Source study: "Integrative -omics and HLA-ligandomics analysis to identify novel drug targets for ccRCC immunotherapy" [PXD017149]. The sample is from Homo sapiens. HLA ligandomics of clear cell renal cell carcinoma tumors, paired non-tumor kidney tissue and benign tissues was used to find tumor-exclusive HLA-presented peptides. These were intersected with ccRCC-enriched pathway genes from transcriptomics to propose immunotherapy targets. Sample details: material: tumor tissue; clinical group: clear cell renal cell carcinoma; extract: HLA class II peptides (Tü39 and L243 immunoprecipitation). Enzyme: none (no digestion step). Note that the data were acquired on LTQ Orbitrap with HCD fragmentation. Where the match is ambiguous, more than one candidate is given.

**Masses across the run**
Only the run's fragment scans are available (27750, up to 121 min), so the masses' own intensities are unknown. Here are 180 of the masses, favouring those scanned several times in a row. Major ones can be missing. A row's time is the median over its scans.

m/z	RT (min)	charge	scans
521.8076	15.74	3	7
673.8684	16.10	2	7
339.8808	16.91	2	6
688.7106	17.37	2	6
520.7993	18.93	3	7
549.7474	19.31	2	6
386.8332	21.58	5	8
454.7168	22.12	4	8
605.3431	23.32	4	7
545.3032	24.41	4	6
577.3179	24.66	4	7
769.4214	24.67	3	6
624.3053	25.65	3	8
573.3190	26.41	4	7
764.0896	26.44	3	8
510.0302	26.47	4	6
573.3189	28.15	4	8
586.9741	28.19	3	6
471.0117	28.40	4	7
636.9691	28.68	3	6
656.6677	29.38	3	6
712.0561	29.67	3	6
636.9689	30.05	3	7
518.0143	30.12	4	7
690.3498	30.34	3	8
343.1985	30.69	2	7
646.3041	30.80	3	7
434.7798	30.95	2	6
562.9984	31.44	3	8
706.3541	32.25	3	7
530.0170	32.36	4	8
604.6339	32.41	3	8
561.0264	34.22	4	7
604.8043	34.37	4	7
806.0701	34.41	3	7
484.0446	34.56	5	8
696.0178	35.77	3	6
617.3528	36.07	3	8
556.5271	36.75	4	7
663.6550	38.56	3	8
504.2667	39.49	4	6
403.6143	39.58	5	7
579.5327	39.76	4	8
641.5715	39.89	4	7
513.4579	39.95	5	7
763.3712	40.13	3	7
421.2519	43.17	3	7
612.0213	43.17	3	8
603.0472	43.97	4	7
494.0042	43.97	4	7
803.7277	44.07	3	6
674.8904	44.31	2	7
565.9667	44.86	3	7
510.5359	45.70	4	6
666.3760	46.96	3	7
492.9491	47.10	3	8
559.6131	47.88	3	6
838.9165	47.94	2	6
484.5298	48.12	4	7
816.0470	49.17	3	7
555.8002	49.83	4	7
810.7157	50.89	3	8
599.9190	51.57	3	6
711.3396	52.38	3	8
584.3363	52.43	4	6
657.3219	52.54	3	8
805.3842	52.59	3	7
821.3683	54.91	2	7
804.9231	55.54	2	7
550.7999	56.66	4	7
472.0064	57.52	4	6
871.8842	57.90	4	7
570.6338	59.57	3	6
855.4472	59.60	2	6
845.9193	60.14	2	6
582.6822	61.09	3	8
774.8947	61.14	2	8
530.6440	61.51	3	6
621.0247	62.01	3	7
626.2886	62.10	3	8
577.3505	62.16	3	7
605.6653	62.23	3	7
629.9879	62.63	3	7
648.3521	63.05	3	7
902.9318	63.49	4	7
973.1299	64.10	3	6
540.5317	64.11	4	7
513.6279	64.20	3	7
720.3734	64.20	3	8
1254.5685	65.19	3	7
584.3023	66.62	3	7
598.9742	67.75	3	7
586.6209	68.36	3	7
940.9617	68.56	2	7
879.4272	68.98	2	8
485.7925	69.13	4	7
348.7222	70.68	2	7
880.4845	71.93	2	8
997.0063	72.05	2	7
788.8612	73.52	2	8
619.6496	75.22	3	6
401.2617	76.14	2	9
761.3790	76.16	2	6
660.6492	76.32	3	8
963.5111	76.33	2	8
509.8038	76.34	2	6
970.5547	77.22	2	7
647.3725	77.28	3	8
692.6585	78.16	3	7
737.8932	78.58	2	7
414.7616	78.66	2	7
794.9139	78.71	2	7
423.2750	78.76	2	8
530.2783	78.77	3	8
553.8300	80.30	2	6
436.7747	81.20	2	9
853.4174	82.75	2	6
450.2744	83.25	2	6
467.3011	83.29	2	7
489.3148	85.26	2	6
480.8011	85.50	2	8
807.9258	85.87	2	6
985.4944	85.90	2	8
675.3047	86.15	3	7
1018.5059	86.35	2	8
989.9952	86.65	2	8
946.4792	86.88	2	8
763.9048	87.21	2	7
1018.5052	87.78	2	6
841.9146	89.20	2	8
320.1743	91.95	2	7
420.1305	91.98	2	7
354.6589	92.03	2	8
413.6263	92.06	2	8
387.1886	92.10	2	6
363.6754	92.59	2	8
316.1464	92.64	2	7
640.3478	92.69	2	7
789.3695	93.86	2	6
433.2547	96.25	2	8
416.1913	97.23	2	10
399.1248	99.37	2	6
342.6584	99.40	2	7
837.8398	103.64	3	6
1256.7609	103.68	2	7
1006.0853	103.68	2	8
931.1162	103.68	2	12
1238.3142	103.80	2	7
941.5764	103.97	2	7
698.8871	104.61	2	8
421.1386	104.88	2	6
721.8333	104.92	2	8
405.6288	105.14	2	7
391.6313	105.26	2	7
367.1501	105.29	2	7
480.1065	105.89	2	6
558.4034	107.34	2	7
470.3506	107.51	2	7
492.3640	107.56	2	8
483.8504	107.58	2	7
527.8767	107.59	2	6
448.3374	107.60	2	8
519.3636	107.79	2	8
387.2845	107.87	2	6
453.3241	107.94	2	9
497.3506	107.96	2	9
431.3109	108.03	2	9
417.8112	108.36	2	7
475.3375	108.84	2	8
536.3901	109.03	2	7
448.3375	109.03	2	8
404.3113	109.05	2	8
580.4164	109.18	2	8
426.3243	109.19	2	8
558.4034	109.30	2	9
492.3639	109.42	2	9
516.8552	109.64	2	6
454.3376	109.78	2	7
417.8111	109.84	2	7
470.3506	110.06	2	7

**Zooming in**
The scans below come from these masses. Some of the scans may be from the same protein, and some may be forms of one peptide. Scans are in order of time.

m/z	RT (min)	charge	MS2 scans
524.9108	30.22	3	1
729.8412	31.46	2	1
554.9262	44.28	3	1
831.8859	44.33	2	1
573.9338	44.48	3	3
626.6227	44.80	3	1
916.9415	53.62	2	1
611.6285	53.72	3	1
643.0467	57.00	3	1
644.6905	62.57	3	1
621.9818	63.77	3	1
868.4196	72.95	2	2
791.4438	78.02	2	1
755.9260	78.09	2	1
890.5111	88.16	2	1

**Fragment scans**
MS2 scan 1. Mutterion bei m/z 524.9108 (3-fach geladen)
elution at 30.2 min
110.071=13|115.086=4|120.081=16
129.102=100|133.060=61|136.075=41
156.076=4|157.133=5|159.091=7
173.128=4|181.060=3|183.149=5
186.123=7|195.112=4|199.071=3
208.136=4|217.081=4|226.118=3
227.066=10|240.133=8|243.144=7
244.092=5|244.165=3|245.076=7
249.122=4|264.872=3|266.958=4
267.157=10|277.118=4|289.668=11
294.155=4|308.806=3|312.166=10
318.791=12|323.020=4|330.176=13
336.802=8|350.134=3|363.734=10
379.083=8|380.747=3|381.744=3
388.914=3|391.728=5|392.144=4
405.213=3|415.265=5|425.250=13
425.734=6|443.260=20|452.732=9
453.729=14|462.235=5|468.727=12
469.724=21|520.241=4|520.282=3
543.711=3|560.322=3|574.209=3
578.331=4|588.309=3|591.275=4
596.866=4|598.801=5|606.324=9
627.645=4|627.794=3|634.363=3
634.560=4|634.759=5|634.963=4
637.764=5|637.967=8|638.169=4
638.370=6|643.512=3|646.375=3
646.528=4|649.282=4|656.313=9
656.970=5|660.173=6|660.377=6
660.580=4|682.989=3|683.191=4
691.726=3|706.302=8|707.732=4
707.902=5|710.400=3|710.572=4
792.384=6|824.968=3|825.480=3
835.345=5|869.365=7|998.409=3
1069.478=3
Assignment: GGKSIYGEKFEDEN, 99%
From: Peptidyl-prolyl cis-trans isomerase A (PPIA, P62937)
Assignments: y1 = 133.060, b3 = 243.144, b4 = 330.176, b5 = 443.260, b6 = 606.324, b8 = 792.384, b11++ = 598.801, b12++ = 656.313, y2-H2O = 244.092, y2-NH3 = 245.076, b3-NH3 = 226.118, b4-H2O = 312.166, b5-H2O = 425.250, b6-H2O = 588.309, a5 = 415.265, a6 = 578.331, internal-YGE = 350.134, internal-FED = 392.144, internal-EKF = 405.213, internal-GEKF = 462.235, internal-KFED = 520.241, imm F = 120.081, imm Y = 136.075

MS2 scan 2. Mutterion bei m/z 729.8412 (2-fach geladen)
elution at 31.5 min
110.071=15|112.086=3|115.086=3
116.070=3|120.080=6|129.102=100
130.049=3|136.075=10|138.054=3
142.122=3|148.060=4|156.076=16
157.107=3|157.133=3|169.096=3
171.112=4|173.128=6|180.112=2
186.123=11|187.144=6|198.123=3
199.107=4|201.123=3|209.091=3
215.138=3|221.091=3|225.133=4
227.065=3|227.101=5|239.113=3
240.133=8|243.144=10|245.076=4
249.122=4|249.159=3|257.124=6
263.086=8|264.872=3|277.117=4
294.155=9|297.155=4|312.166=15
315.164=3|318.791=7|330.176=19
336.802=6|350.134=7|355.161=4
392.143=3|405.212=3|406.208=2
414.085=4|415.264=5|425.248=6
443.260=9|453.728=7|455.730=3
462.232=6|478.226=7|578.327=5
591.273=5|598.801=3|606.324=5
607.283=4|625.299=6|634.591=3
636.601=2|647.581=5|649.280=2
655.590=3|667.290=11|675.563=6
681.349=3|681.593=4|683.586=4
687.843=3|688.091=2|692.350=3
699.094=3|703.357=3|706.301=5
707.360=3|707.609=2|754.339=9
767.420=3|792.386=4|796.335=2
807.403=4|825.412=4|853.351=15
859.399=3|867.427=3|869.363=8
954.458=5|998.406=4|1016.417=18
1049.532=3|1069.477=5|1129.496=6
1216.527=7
Relative to scan 1, the neutral mass is about 114.04 Da lighter. Recurring here: scan 1's b3, b4, b5, b6, b8 and b11++.
Assignment: GGKSIYGEKFEDE, 99%
From: Peptidyl-prolyl cis-trans isomerase A (PPIA, P62937)
Assignments: y1 = 148.060, y2 = 263.086, y5 = 667.290, y6 = 796.335, y7 = 853.351, y8 = 1016.417, y9 = 1129.496, y10 = 1216.527, b3 = 243.144, b4 = 330.176, b5 = 443.260, b6 = 606.324, b8 = 792.386, b11++ = 598.801, y1-H2O = 130.049, y2-H2O = 245.076, y5-H2O = 649.280, y8-H2O = 998.406, b3-H2O = 225.133, b4-H2O = 312.166, b5-H2O = 425.248, b10-H2O = 1049.532, a5 = 415.264, a6 = 578.327, internal-GEK-H2O = 297.155, internal-GEK = 315.164, internal-YGE = 350.134, internal-FED = 392.143, internal-EKF = 405.212, internal-GEKF = 462.232, internal-YGEK = 478.226, imm F = 120.080, imm Y = 136.075

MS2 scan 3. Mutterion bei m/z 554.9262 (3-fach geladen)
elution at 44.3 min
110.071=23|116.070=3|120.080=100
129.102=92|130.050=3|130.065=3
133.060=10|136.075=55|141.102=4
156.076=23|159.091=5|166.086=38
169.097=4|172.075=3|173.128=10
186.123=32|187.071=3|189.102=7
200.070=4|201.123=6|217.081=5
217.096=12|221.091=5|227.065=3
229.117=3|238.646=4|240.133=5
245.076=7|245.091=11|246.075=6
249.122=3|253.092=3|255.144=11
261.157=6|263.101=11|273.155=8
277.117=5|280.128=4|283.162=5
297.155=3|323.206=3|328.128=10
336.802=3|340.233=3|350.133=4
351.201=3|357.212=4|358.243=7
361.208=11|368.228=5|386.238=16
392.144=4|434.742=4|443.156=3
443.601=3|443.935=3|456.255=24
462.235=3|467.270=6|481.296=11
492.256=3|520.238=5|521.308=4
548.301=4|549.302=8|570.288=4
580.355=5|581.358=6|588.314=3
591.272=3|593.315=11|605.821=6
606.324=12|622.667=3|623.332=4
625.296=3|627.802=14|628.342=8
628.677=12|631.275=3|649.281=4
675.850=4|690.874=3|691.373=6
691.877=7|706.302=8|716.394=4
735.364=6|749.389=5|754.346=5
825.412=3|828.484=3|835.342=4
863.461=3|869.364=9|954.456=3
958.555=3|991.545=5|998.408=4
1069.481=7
Assignment: GKSIYGEKFEDENF, 99%
From: Peptidyl-prolyl cis-trans isomerase A (PPIA, P62937)
Assignments: y1 = 166.086, y2 = 280.128, b2 = 186.123, b3 = 273.155, b4 = 386.238, b5 = 549.302, b6 = 606.324, b7 = 735.364, b8 = 863.461, b10++ = 570.288, b11++ = 627.802, y2-NH3 = 263.101, y3-NH3 = 392.144, b2-NH3 = 169.097, b3-H2O = 255.144, b4-H2O = 368.228, b6-H2O = 588.314, a4 = 358.243, a5 = 521.308, internal-YGE = 350.133, internal-GEKF = 462.235, internal-KFED = 520.238, imm F = 120.080, imm Y = 136.075

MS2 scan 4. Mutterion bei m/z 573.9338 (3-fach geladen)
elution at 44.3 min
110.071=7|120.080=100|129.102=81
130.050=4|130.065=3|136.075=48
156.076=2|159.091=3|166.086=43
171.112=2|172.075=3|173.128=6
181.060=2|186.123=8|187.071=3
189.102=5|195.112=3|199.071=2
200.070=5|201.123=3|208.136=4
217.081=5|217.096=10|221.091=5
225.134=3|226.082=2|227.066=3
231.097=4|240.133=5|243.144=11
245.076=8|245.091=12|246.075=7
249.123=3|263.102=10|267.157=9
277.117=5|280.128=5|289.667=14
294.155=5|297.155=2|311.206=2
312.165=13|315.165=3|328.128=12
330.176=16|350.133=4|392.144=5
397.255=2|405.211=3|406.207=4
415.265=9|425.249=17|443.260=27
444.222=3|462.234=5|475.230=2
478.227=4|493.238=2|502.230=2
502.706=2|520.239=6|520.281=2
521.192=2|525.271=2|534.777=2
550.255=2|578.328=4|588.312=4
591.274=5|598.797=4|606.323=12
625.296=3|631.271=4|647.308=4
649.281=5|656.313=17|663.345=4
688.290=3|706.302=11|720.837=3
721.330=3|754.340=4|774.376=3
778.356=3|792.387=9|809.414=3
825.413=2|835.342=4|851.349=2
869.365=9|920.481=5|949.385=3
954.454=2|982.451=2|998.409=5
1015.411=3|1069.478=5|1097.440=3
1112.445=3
Relative to scan 3, this peptide measures about 57.02 Da heavier. Recurring here: scan 3's y1 and y2. Shifted by that mass: scan 3's b2 to 243.144 (b3 here), b3 to 330.176 (b4 here), b4 to 443.260 (b5 here), b5 to 606.323 (b6 here), b6 to 663.345 (b7 here).
Assignment: GGKSIYGEKFEDENF, 99%
From: Peptidyl-prolyl cis-trans isomerase A (PPIA, P62937)
Assignments: y1 = 166.086, y2 = 280.128, b3 = 243.144, b4 = 330.176, b5 = 443.260, b6 = 606.323, b7 = 663.345, b8 = 792.387, b9 = 920.481, b11++ = 598.797, b12++ = 656.313, b13++ = 720.837, y2-NH3 = 263.102, y3-NH3 = 392.144, y9-NH3 = 1097.440, b3-H2O = 225.134, b4-H2O = 312.165, b5-H2O = 425.249, b6-H2O = 588.312, b8-H2O = 774.376, b10-H2O++ = 525.271, b12-H2O++ = 647.308, a5 = 415.265, a6 = 578.328, internal-SI-CO = 173.128, internal-GK = 186.123, internal-GE = 187.071, internal-SI = 201.123, internal-ED-CO = 217.081, internal-YG = 221.091, internal-ED-H2O = 227.066, internal-ED = 245.076, internal-FE-CO = 249.123, internal-FE = 277.117, internal-GEK-H2O = 297.155, internal-GEK = 315.165, internal-YGE = 350.133, internal-EKF = 405.211, internal-GEKF = 462.234, internal-YGEK = 478.227, internal-KFED = 520.239, imm F = 120.080, imm Y = 136.075

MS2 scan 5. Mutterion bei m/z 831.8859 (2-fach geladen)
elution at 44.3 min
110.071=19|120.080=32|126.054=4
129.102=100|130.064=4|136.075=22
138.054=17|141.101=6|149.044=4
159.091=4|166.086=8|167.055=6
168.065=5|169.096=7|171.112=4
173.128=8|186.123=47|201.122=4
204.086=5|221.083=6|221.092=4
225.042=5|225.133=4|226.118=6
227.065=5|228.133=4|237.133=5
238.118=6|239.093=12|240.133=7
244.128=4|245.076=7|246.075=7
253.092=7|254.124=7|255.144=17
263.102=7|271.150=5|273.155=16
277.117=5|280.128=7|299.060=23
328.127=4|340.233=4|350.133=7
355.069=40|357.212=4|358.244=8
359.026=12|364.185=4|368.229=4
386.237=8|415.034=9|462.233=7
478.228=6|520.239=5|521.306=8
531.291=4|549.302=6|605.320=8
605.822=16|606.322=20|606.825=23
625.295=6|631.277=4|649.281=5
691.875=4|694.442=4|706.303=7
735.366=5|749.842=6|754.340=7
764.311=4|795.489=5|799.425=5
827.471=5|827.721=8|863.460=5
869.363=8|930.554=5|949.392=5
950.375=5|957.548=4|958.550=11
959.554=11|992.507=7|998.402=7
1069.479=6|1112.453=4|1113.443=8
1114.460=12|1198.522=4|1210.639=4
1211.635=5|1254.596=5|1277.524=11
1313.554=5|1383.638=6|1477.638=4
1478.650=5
Same neutral mass as scan 3, in a different charge state and at about the same time. Recurring here: that scan's b3, b4, b5, b6, b7, b8, y1 and y2.
Assignment: GKSIYGEKFEDENF, 99%
From: Peptidyl-prolyl cis-trans isomerase A (PPIA, P62937)
Assignments: y1 = 166.086, y2 = 280.128, y9 = 1114.460, y10 = 1277.524, y12 = 1477.638, b2 = 186.123, b3 = 273.155, b4 = 386.237, b5 = 549.302, b6 = 606.322, b7 = 735.366, b8 = 863.460, b11 = 1254.596, b12 = 1383.638, y2-NH3 = 263.102, b2-NH3 = 169.096, b3-H2O = 255.144, b4-H2O = 368.229, b5-H2O = 531.291, b9-H2O = 992.507, a4 = 358.244, a5 = 521.306, internal-YGE = 350.133, internal-SIY = 364.185, internal-GEKF = 462.233, internal-YGEK = 478.228, internal-KFED = 520.239, imm F = 120.080, imm Y = 136.075, y12 iso1 = 1478.650

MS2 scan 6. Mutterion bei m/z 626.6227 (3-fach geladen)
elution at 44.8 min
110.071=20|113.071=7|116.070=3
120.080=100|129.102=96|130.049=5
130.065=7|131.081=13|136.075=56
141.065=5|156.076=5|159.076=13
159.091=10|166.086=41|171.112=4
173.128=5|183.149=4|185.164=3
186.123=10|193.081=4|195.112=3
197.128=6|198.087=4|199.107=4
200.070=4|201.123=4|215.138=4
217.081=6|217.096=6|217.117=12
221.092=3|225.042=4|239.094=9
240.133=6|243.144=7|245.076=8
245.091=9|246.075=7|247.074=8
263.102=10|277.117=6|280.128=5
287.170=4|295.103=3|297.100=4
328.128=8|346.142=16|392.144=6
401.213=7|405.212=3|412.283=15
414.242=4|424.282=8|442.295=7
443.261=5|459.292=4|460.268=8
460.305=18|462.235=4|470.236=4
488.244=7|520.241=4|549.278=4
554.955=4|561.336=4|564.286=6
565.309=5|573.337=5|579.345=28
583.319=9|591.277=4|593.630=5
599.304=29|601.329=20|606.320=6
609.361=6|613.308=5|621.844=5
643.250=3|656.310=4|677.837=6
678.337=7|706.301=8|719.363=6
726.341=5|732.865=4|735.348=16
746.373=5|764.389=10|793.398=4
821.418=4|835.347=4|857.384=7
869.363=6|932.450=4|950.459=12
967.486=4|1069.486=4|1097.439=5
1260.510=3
Against scan 4, this peptide measures about 158.07 Da heavier. Shared peaks include that scan's y1 and y2. Moved by the same mass: that scan's b3 to 401.213 (b5 here), b4 to 488.244 (b6 here), b5 to 601.329 (b7 here), b6 to 764.389 (b8 here), b7 to 821.418 (b9 here).
Assignment: GTGGKSIYGEKFEDENF, 99%
From: Peptidyl-prolyl cis-trans isomerase A (PPIA, P62937)
Assignments: y1 = 166.086, y2 = 280.128, b2 = 159.076, b5 = 401.213, b6 = 488.244, b7 = 601.329, b8 = 764.389, b9 = 821.418, b10 = 950.459, b12++ = 613.308, b13++ = 677.837, b14++ = 735.348, y2-NH3 = 263.102, y3-NH3 = 392.144, y9-NH3 = 1097.439, y10-NH3 = 1260.510, b2-H2O = 141.065, b3-H2O = 198.087, b6-H2O = 470.236, b7-H2O = 583.319, b8-H2O = 746.373, b10-H2O = 932.450, b14-H2O++ = 726.341, a2 = 131.081, a7 = 573.337, internal-GGK = 243.144, internal-EKF = 405.212, internal-GEKF = 462.235, internal-KFED = 520.241, imm F = 120.080, imm Y = 136.075, b13++ iso1 = 678.337

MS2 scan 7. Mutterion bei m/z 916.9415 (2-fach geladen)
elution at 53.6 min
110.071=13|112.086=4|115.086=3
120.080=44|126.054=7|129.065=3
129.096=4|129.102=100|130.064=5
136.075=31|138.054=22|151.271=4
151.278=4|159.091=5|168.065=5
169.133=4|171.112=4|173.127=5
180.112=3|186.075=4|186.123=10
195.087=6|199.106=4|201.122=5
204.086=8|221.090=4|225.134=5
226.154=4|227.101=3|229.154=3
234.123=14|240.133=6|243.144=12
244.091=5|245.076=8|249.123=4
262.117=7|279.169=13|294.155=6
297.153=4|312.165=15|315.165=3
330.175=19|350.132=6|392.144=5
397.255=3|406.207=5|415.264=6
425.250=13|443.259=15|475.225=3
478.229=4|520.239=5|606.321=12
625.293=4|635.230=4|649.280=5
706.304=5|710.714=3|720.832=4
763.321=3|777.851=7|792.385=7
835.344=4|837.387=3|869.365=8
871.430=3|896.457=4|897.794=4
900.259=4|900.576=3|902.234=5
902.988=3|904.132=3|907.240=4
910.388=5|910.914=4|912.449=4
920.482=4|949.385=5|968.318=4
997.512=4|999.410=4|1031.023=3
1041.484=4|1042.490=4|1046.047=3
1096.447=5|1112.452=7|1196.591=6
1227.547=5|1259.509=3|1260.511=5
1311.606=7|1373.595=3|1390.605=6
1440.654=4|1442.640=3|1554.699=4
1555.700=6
Compared with scan 4, the neutral mass is about 113.09 Da heavier. Recurring here: that scan's b3, b4, b5, b6, b8, b9 and b13++. Moved by the same mass: scan 4's y1 to 279.169 (y2 here).
Assignment: GGKSIYGEKFEDENFI, 99%
From: Peptidyl-prolyl cis-trans isomerase A (PPIA, P62937)
Assignments: y2 = 279.169, y8 = 1041.484, y10 = 1227.547, y11 = 1390.605, b3 = 243.144, b4 = 330.175, b5 = 443.259, b6 = 606.321, b8 = 792.385, b9 = 920.482, b11 = 1196.591, b12 = 1311.606, b13 = 1440.654, b13++ = 720.832, b14 = 1554.699, b14++ = 777.851, b3-H2O = 225.134, b4-H2O = 312.165, b5-H2O = 425.250, a5 = 415.264, internal-GEK-H2O = 297.153, internal-GEK = 315.165, internal-YGE = 350.132, internal-FED = 392.144, internal-YGEK = 478.229, internal-KFED = 520.239, imm F = 120.080, imm Y = 136.075, y8 iso1 = 1042.490, b14 iso1 = 1555.700

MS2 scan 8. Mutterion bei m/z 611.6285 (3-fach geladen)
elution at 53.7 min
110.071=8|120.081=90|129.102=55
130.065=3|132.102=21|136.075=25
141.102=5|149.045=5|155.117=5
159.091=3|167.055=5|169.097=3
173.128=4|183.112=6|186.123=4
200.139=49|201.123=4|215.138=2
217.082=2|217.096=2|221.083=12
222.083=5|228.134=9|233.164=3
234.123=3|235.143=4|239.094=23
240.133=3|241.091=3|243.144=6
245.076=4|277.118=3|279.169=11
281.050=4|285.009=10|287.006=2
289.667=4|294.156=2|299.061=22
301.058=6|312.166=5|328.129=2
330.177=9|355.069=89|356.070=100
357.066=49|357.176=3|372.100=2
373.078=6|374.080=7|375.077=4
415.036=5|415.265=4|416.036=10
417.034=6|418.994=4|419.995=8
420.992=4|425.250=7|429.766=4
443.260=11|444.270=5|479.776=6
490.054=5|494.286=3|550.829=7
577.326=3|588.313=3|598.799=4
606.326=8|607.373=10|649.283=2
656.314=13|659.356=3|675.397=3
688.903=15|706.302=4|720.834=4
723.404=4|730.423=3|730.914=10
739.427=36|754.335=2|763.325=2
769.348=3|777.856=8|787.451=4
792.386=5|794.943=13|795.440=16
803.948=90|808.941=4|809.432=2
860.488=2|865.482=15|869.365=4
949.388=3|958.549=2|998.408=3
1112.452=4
Same neutral mass as scan 7, at another charge and at about the same time. Recurring here: scan 7's b3, b4, b5, b6, b8, b13++, b14++ and y2.
Assignment: GGKSIYGEKFEDENFI, 99%
From: Peptidyl-prolyl cis-trans isomerase A (PPIA, P62937)
Assignments: y1 = 132.102, y2 = 279.169, b3 = 243.144, b4 = 330.177, b5 = 443.260, b6 = 606.326, b8 = 792.386, b11++ = 598.799, b12++ = 656.314, b13++ = 720.834, b14++ = 777.856, b4-H2O = 312.166, b5-H2O = 425.250, b6-H2O = 588.313, b14-NH3++ = 769.348, a5 = 415.265, imm F = 120.081, imm Y = 136.075

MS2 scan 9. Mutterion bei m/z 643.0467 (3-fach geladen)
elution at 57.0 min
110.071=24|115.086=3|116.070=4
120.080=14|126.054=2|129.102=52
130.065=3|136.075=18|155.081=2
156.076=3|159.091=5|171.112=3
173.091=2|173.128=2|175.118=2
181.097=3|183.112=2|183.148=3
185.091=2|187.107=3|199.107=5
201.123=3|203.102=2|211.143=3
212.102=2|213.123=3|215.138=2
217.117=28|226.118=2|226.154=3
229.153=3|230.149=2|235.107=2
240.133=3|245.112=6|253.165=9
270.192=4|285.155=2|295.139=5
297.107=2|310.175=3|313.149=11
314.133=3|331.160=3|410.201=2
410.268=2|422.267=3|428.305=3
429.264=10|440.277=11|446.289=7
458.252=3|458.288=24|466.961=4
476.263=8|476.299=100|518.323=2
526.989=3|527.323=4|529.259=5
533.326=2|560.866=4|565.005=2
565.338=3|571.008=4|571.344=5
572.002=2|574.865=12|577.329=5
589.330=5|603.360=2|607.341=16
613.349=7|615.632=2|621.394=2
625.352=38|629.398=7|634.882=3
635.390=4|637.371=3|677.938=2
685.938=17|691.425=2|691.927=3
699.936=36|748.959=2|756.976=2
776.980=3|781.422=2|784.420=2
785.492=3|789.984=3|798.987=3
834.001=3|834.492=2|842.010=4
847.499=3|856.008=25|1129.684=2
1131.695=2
Assignment: LRPALRALGSLHLPTNPT, 90%
From: Lysosomal Pro-X carboxypeptidase (PRCP, P42785)
Assignments: y2 = 217.117, y3 = 331.160, y5 = 529.259, b2 = 270.192, b10++ = 518.323, b11++ = 574.865, b13++ = 699.936, b15++ = 798.987, b16++ = 856.008, y2-H2O = 199.107, y3-H2O = 313.149, y3-NH3 = 314.133, b2-NH3 = 253.165, b3-H2O++ = 175.118, b11-NH3 = 1131.695, b12-NH3++ = 634.882, b13-NH3++ = 691.425, b15-H2O++ = 789.984, b16-NH3++ = 847.499, p-NH3+++ = 637.371, internal-PTNP = 410.201, imm H = 110.071, b13-NH3++ iso1 = 691.927

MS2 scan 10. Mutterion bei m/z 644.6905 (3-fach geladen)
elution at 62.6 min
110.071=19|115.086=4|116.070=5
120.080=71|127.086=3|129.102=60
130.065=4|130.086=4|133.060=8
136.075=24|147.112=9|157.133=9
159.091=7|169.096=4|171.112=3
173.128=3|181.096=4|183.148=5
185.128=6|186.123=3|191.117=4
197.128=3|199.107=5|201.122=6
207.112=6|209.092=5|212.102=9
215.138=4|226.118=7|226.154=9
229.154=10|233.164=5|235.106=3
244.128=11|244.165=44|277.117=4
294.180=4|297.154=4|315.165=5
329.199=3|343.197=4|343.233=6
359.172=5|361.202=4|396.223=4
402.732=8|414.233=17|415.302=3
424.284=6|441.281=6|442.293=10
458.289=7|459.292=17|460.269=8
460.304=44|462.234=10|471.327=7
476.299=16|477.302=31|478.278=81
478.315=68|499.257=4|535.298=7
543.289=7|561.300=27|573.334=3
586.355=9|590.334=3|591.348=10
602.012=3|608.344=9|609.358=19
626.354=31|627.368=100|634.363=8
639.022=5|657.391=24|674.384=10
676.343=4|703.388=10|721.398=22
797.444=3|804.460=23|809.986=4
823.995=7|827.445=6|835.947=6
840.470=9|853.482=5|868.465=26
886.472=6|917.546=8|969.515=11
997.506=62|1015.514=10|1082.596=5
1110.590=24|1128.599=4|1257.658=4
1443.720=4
Assignment: EPLGRVSFELFADKVPK, 99%
From: Peptidyl-prolyl cis-trans isomerase A (PPIA, P62937)
Assignments: y1 = 147.112, y2 = 244.165, y3 = 343.233, y4 = 471.327, y5 = 586.355, y6 = 657.391, y6++ = 329.199, y7 = 804.460, y7++ = 402.732, y8 = 917.546, y15++ = 853.482, b8 = 886.472, b9 = 1015.514, b10 = 1128.599, y1-H2O = 129.102, y1-NH3 = 130.086, y2-H2O = 226.154, b2-H2O = 209.092, b5-H2O = 535.298, b6-H2O = 634.363, b7-H2O = 721.398, b7-H2O++ = 361.202, b8-H2O = 868.465, b9-H2O = 997.506, b9-H2O++ = 499.257, b10-H2O = 1110.590, b11-H2O = 1257.658, b13-H2O = 1443.720, b15-H2O++ = 835.947, a2 = 199.107, internal-ADK = 315.165, internal-DKV = 343.197, internal-ADKV = 414.233, internal-FADK = 462.234, imm F = 120.080

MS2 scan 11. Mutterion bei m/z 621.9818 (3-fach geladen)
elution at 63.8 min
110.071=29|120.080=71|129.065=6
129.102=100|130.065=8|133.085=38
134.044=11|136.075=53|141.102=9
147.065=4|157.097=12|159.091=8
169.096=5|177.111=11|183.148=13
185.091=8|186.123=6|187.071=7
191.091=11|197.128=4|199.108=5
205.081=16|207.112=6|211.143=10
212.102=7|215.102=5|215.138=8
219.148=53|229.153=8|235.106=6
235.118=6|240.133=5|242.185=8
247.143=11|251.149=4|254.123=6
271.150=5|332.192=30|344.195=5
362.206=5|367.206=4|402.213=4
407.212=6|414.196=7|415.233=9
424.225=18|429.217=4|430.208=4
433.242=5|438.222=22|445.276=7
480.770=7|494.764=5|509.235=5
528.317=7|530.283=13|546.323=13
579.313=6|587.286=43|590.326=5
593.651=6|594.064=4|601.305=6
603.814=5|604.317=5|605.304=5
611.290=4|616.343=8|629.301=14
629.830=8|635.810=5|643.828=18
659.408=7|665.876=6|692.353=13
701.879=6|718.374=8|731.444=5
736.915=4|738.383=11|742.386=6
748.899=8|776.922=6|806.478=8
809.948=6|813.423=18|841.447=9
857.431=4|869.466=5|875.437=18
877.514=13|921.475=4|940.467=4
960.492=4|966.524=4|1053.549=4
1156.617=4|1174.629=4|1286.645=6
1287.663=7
Assignment: KGQYISPFHDIPIYAD, 99%
From: Inorganic pyrophosphatase (PPA1, Q15181)
Assignments: y1 = 134.044, y2 = 205.081, b2 = 186.123, b5 = 590.326, b8 = 921.475, b10++ = 587.286, b11 = 1286.645, b11++ = 643.828, b12++ = 692.353, b13++ = 748.899, y2-H2O = 187.071, b2-NH3 = 169.096, b15-NH3++ = 857.431, imm H = 110.071, imm F = 120.080, imm Y = 136.075
Likely interfering peptide: FVKEFSHIAFLTIKGAG, charge 3, m/z 622.35; its peaks: b2 = 247.143, y4 = 332.192, y5 = 445.276, y6 = 546.323, y7 = 659.408, b6 = 738.383, y8 = 806.478, b7 = 875.437, y9 = 877.514

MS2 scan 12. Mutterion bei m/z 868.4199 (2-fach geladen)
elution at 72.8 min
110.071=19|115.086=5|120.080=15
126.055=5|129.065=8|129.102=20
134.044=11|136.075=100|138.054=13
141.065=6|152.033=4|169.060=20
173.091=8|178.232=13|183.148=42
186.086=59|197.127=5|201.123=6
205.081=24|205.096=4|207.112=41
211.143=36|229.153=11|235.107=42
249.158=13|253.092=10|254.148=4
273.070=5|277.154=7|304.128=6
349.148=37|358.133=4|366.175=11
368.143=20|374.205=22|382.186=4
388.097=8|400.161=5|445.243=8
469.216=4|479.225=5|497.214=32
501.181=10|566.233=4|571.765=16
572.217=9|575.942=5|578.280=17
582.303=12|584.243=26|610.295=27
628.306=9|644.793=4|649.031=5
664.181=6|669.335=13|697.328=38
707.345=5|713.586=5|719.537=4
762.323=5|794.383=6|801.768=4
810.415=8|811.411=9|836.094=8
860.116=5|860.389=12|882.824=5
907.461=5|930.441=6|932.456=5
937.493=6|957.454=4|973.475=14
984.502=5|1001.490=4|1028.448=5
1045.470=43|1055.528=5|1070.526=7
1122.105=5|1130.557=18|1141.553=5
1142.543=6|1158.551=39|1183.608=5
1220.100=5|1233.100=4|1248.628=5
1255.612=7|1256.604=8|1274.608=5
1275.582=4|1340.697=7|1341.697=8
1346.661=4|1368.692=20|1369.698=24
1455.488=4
Against scan 11, this peptide measures about 128.10 Da lighter. Recurring here: scan 11's y1 and y2. Shifted by that mass, divided by the ion's charge: scan 11's b11 to 1158.551 (b10 here), b12++ to 628.306 (b11++ here).
Assignment: GQYISPFHDIPIYAD, 99%
From: Inorganic pyrophosphatase (PPA1, Q15181)
Assignments: y1 = 134.044, y2 = 205.081, y3 = 368.143, y5 = 578.280, y11 = 1274.608, b2 = 186.086, b3 = 349.148, b8 = 930.441, b9 = 1045.470, b10 = 1158.551, b11 = 1255.612, b11++ = 628.306, b12 = 1368.692, b2-NH3 = 169.060, b9-NH3 = 1028.448, a10 = 1130.557, a12 = 1340.697, internal-HDI = 366.175, internal-PIY = 374.205, internal-PFH = 382.186, internal-FHD = 400.161, internal-ISPF = 445.243, internal-SPFH = 469.216, internal-PFHD = 497.214, internal-PFHDI = 610.295, internal-PFHDIP = 707.345, imm H = 110.071, imm F = 120.080, imm Y = 136.075, a12 iso1 = 1341.697, b12 iso1 = 1369.698

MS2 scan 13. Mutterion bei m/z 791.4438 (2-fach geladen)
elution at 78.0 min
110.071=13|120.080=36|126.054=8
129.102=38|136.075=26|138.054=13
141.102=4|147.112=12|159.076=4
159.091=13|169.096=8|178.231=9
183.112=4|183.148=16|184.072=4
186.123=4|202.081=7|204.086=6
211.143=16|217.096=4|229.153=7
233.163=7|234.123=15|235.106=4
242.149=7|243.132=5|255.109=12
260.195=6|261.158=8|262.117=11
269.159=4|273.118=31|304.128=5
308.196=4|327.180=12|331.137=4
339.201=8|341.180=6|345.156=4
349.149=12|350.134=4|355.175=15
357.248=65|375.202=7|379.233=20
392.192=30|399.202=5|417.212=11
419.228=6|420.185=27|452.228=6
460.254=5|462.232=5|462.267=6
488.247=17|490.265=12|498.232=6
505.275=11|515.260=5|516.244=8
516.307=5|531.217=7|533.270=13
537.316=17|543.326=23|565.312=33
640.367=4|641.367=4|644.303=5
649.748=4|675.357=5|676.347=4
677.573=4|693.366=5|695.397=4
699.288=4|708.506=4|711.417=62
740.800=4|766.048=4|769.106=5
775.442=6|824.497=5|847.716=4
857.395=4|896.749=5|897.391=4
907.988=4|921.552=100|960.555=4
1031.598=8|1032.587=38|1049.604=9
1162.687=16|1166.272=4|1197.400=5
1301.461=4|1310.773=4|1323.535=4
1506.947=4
Assignment: ASNFLQPLPAWPIK, 99%
From: Lysosomal Pro-X carboxypeptidase (PRCP, P42785)
Assignments: y1 = 147.112, y2 = 260.195, y3 = 357.248, y4 = 543.326, y6 = 711.417, y7 = 824.497, y8 = 921.552, y9 = 1049.604, y10 = 1162.687, b2 = 159.076, b3 = 273.118, b4 = 420.185, b5 = 533.270, y1-H2O = 129.102, y9-NH3 = 1032.587, b3-H2O = 255.109, b5-H2O = 515.260, b5-NH3 = 516.244, b6-NH3 = 644.303, a4 = 392.192, a5 = 505.275, internal-PA-CO = 141.102, internal-PA = 169.096, internal-PL-CO = 183.148, internal-SN-H2O = 184.072, internal-SN = 202.081, internal-PL = 211.143, internal-FL-CO = 233.163, internal-NF-CO = 234.123, internal-LQ = 242.149, internal-FL = 261.158, internal-NF = 262.117, internal-PLP = 308.196, internal-SNF-H2O = 331.137, internal-LQP = 339.201, internal-SNF = 349.149, internal-PAW = 355.175, internal-NFL = 375.202, internal-PLPA = 379.233, internal-PAWP = 452.228, internal-SNFL = 462.232, internal-PLPAW = 565.312, imm F = 120.080, imm W = 159.091

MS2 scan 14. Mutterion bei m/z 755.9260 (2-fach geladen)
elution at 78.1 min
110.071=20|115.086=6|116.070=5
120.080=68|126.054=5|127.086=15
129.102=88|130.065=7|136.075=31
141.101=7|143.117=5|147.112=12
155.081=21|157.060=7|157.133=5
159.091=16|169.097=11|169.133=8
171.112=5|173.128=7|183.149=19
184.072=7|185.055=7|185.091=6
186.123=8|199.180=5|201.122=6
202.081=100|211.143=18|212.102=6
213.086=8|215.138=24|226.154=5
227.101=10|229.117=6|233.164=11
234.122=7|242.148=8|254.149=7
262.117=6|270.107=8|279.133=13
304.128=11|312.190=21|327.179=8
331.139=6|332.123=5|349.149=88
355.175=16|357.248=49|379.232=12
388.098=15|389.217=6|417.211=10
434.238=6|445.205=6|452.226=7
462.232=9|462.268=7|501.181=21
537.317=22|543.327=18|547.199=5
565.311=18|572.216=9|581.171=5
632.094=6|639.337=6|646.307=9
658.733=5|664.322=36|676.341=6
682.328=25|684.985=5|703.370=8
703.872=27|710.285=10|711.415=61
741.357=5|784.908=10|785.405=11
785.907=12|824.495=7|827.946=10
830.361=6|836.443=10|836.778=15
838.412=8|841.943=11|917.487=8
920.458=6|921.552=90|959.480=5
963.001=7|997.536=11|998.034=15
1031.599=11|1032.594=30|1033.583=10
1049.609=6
Relative to scan 13, this peptide measures about 71.04 Da lighter. Shared peaks include that scan's y1, y3, y4, y6, y7, y8 and y9. Shifted by that mass: scan 13's b3 to 202.081 (b2 here), b4 to 349.149 (b3 here), b5 to 462.232 (b4 here).
Assignment: SNFLQPLPAWPIK, 99%
From: Lysosomal Pro-X carboxypeptidase (PRCP, P42785)
Assignments: y1 = 147.112, y3 = 357.248, y4 = 543.327, y6 = 711.415, y7 = 824.495, y8 = 921.552, y9 = 1049.609, b2 = 202.081, b3 = 349.149, b4 = 462.232, y1-H2O = 129.102, b2-H2O = 184.072, b2-NH3 = 185.055, b3-H2O = 331.139, b3-NH3 = 332.123, b4-NH3 = 445.205, a4 = 434.238, internal-PAW = 355.175, internal-PLPA = 379.232, internal-FLQ = 389.217, internal-PAWP = 452.226, internal-PLPAW = 565.311, imm F = 120.080, imm W = 159.091

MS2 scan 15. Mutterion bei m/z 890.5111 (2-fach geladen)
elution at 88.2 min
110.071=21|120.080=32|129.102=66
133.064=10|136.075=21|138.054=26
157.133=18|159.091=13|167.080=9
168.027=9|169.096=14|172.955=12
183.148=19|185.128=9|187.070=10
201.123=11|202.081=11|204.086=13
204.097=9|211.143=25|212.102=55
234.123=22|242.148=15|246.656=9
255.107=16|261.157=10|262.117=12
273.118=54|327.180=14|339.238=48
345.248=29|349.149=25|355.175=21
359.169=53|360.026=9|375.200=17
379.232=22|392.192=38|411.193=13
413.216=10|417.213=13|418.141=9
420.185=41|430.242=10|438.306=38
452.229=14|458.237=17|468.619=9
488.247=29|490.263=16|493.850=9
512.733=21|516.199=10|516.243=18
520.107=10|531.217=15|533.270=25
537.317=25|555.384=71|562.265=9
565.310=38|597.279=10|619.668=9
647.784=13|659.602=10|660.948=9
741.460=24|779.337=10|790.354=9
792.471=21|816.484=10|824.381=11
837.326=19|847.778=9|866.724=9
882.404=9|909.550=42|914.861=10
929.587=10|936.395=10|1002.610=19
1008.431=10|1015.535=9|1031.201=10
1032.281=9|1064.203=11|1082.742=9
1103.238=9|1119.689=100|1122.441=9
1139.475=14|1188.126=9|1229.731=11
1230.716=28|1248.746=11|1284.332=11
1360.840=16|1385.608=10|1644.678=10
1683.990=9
Against scan 13, this peptide measures about 198.13 Da heavier. Recurring here: scan 13's b3, b4 and b5. Moved by the same mass: that scan's y1 to 345.248 (y3 here), y3 to 555.384 (y5 here), y4 to 741.460 (y6 here), y6 to 909.550 (y8 here), y8 to 1119.689 (y10 here).
Assignment: ASNFLQPLPAWPIKVV, 99%
From: Lysosomal Pro-X carboxypeptidase (PRCP, P42785)
Assignments: y3 = 345.248, y5 = 555.384, y6 = 741.460, y8 = 909.550, y10 = 1119.689, y12 = 1360.840, b3 = 273.118, b4 = 420.185, b5 = 533.270, y11-NH3 = 1230.716, b3-H2O = 255.107, b5-NH3 = 516.243, a4 = 392.192, internal-PIK = 339.238, internal-SNF = 349.149, internal-PAW = 355.175, internal-NFL = 375.200, internal-PLPA = 379.232, internal-PIKV = 438.306, internal-PAWP = 452.229, internal-PLPAW = 565.310, imm F = 120.080, imm W = 159.091

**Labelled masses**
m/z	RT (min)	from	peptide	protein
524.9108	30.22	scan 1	GGKSIYGEKFEDEN	PPIA
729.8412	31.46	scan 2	GGKSIYGEKFEDE	PPIA
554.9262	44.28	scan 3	GKSIYGEKFEDENF	PPIA
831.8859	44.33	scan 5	GKSIYGEKFEDENF	PPIA
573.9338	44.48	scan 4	GGKSIYGEKFEDENF	PPIA
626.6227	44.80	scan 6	GTGGKSIYGEKFEDENF	PPIA
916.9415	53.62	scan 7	GGKSIYGEKFEDENFI	PPIA
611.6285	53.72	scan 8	GGKSIYGEKFEDENFI	PPIA
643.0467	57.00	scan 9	LRPALRALGSLHLPTNPT	PRCP
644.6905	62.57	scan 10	EPLGRVSFELFADKVPK	PPIA
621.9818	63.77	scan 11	KGQYISPFHDIPIYAD	PPA1
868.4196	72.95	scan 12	GQYISPFHDIPIYAD	PPA1
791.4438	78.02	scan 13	ASNFLQPLPAWPIK	PRCP
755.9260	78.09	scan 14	SNFLQPLPAWPIK	PRCP
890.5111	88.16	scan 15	ASNFLQPLPAWPIKVV	PRCP

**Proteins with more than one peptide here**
- Scans 1, 2, 3, 4, 5, 6, 7, 8 and 10: 7 peptides of Peptidyl-prolyl cis-trans isomerase A (PPIA, P62937). These scans cover residues 15-31 and 72-89 of its 165 residues.
- Scans 9, 13, 14 and 15: 4 peptides of Lysosomal Pro-X carboxypeptidase (PRCP, P42785). These scans cover residues 22-39 and 294-309 of its 496 residues.
- Scans 11 and 12: 2 peptides of Inorganic pyrophosphatase (PPA1, Q15181). These scans cover residues 25-40 of its 289 residues.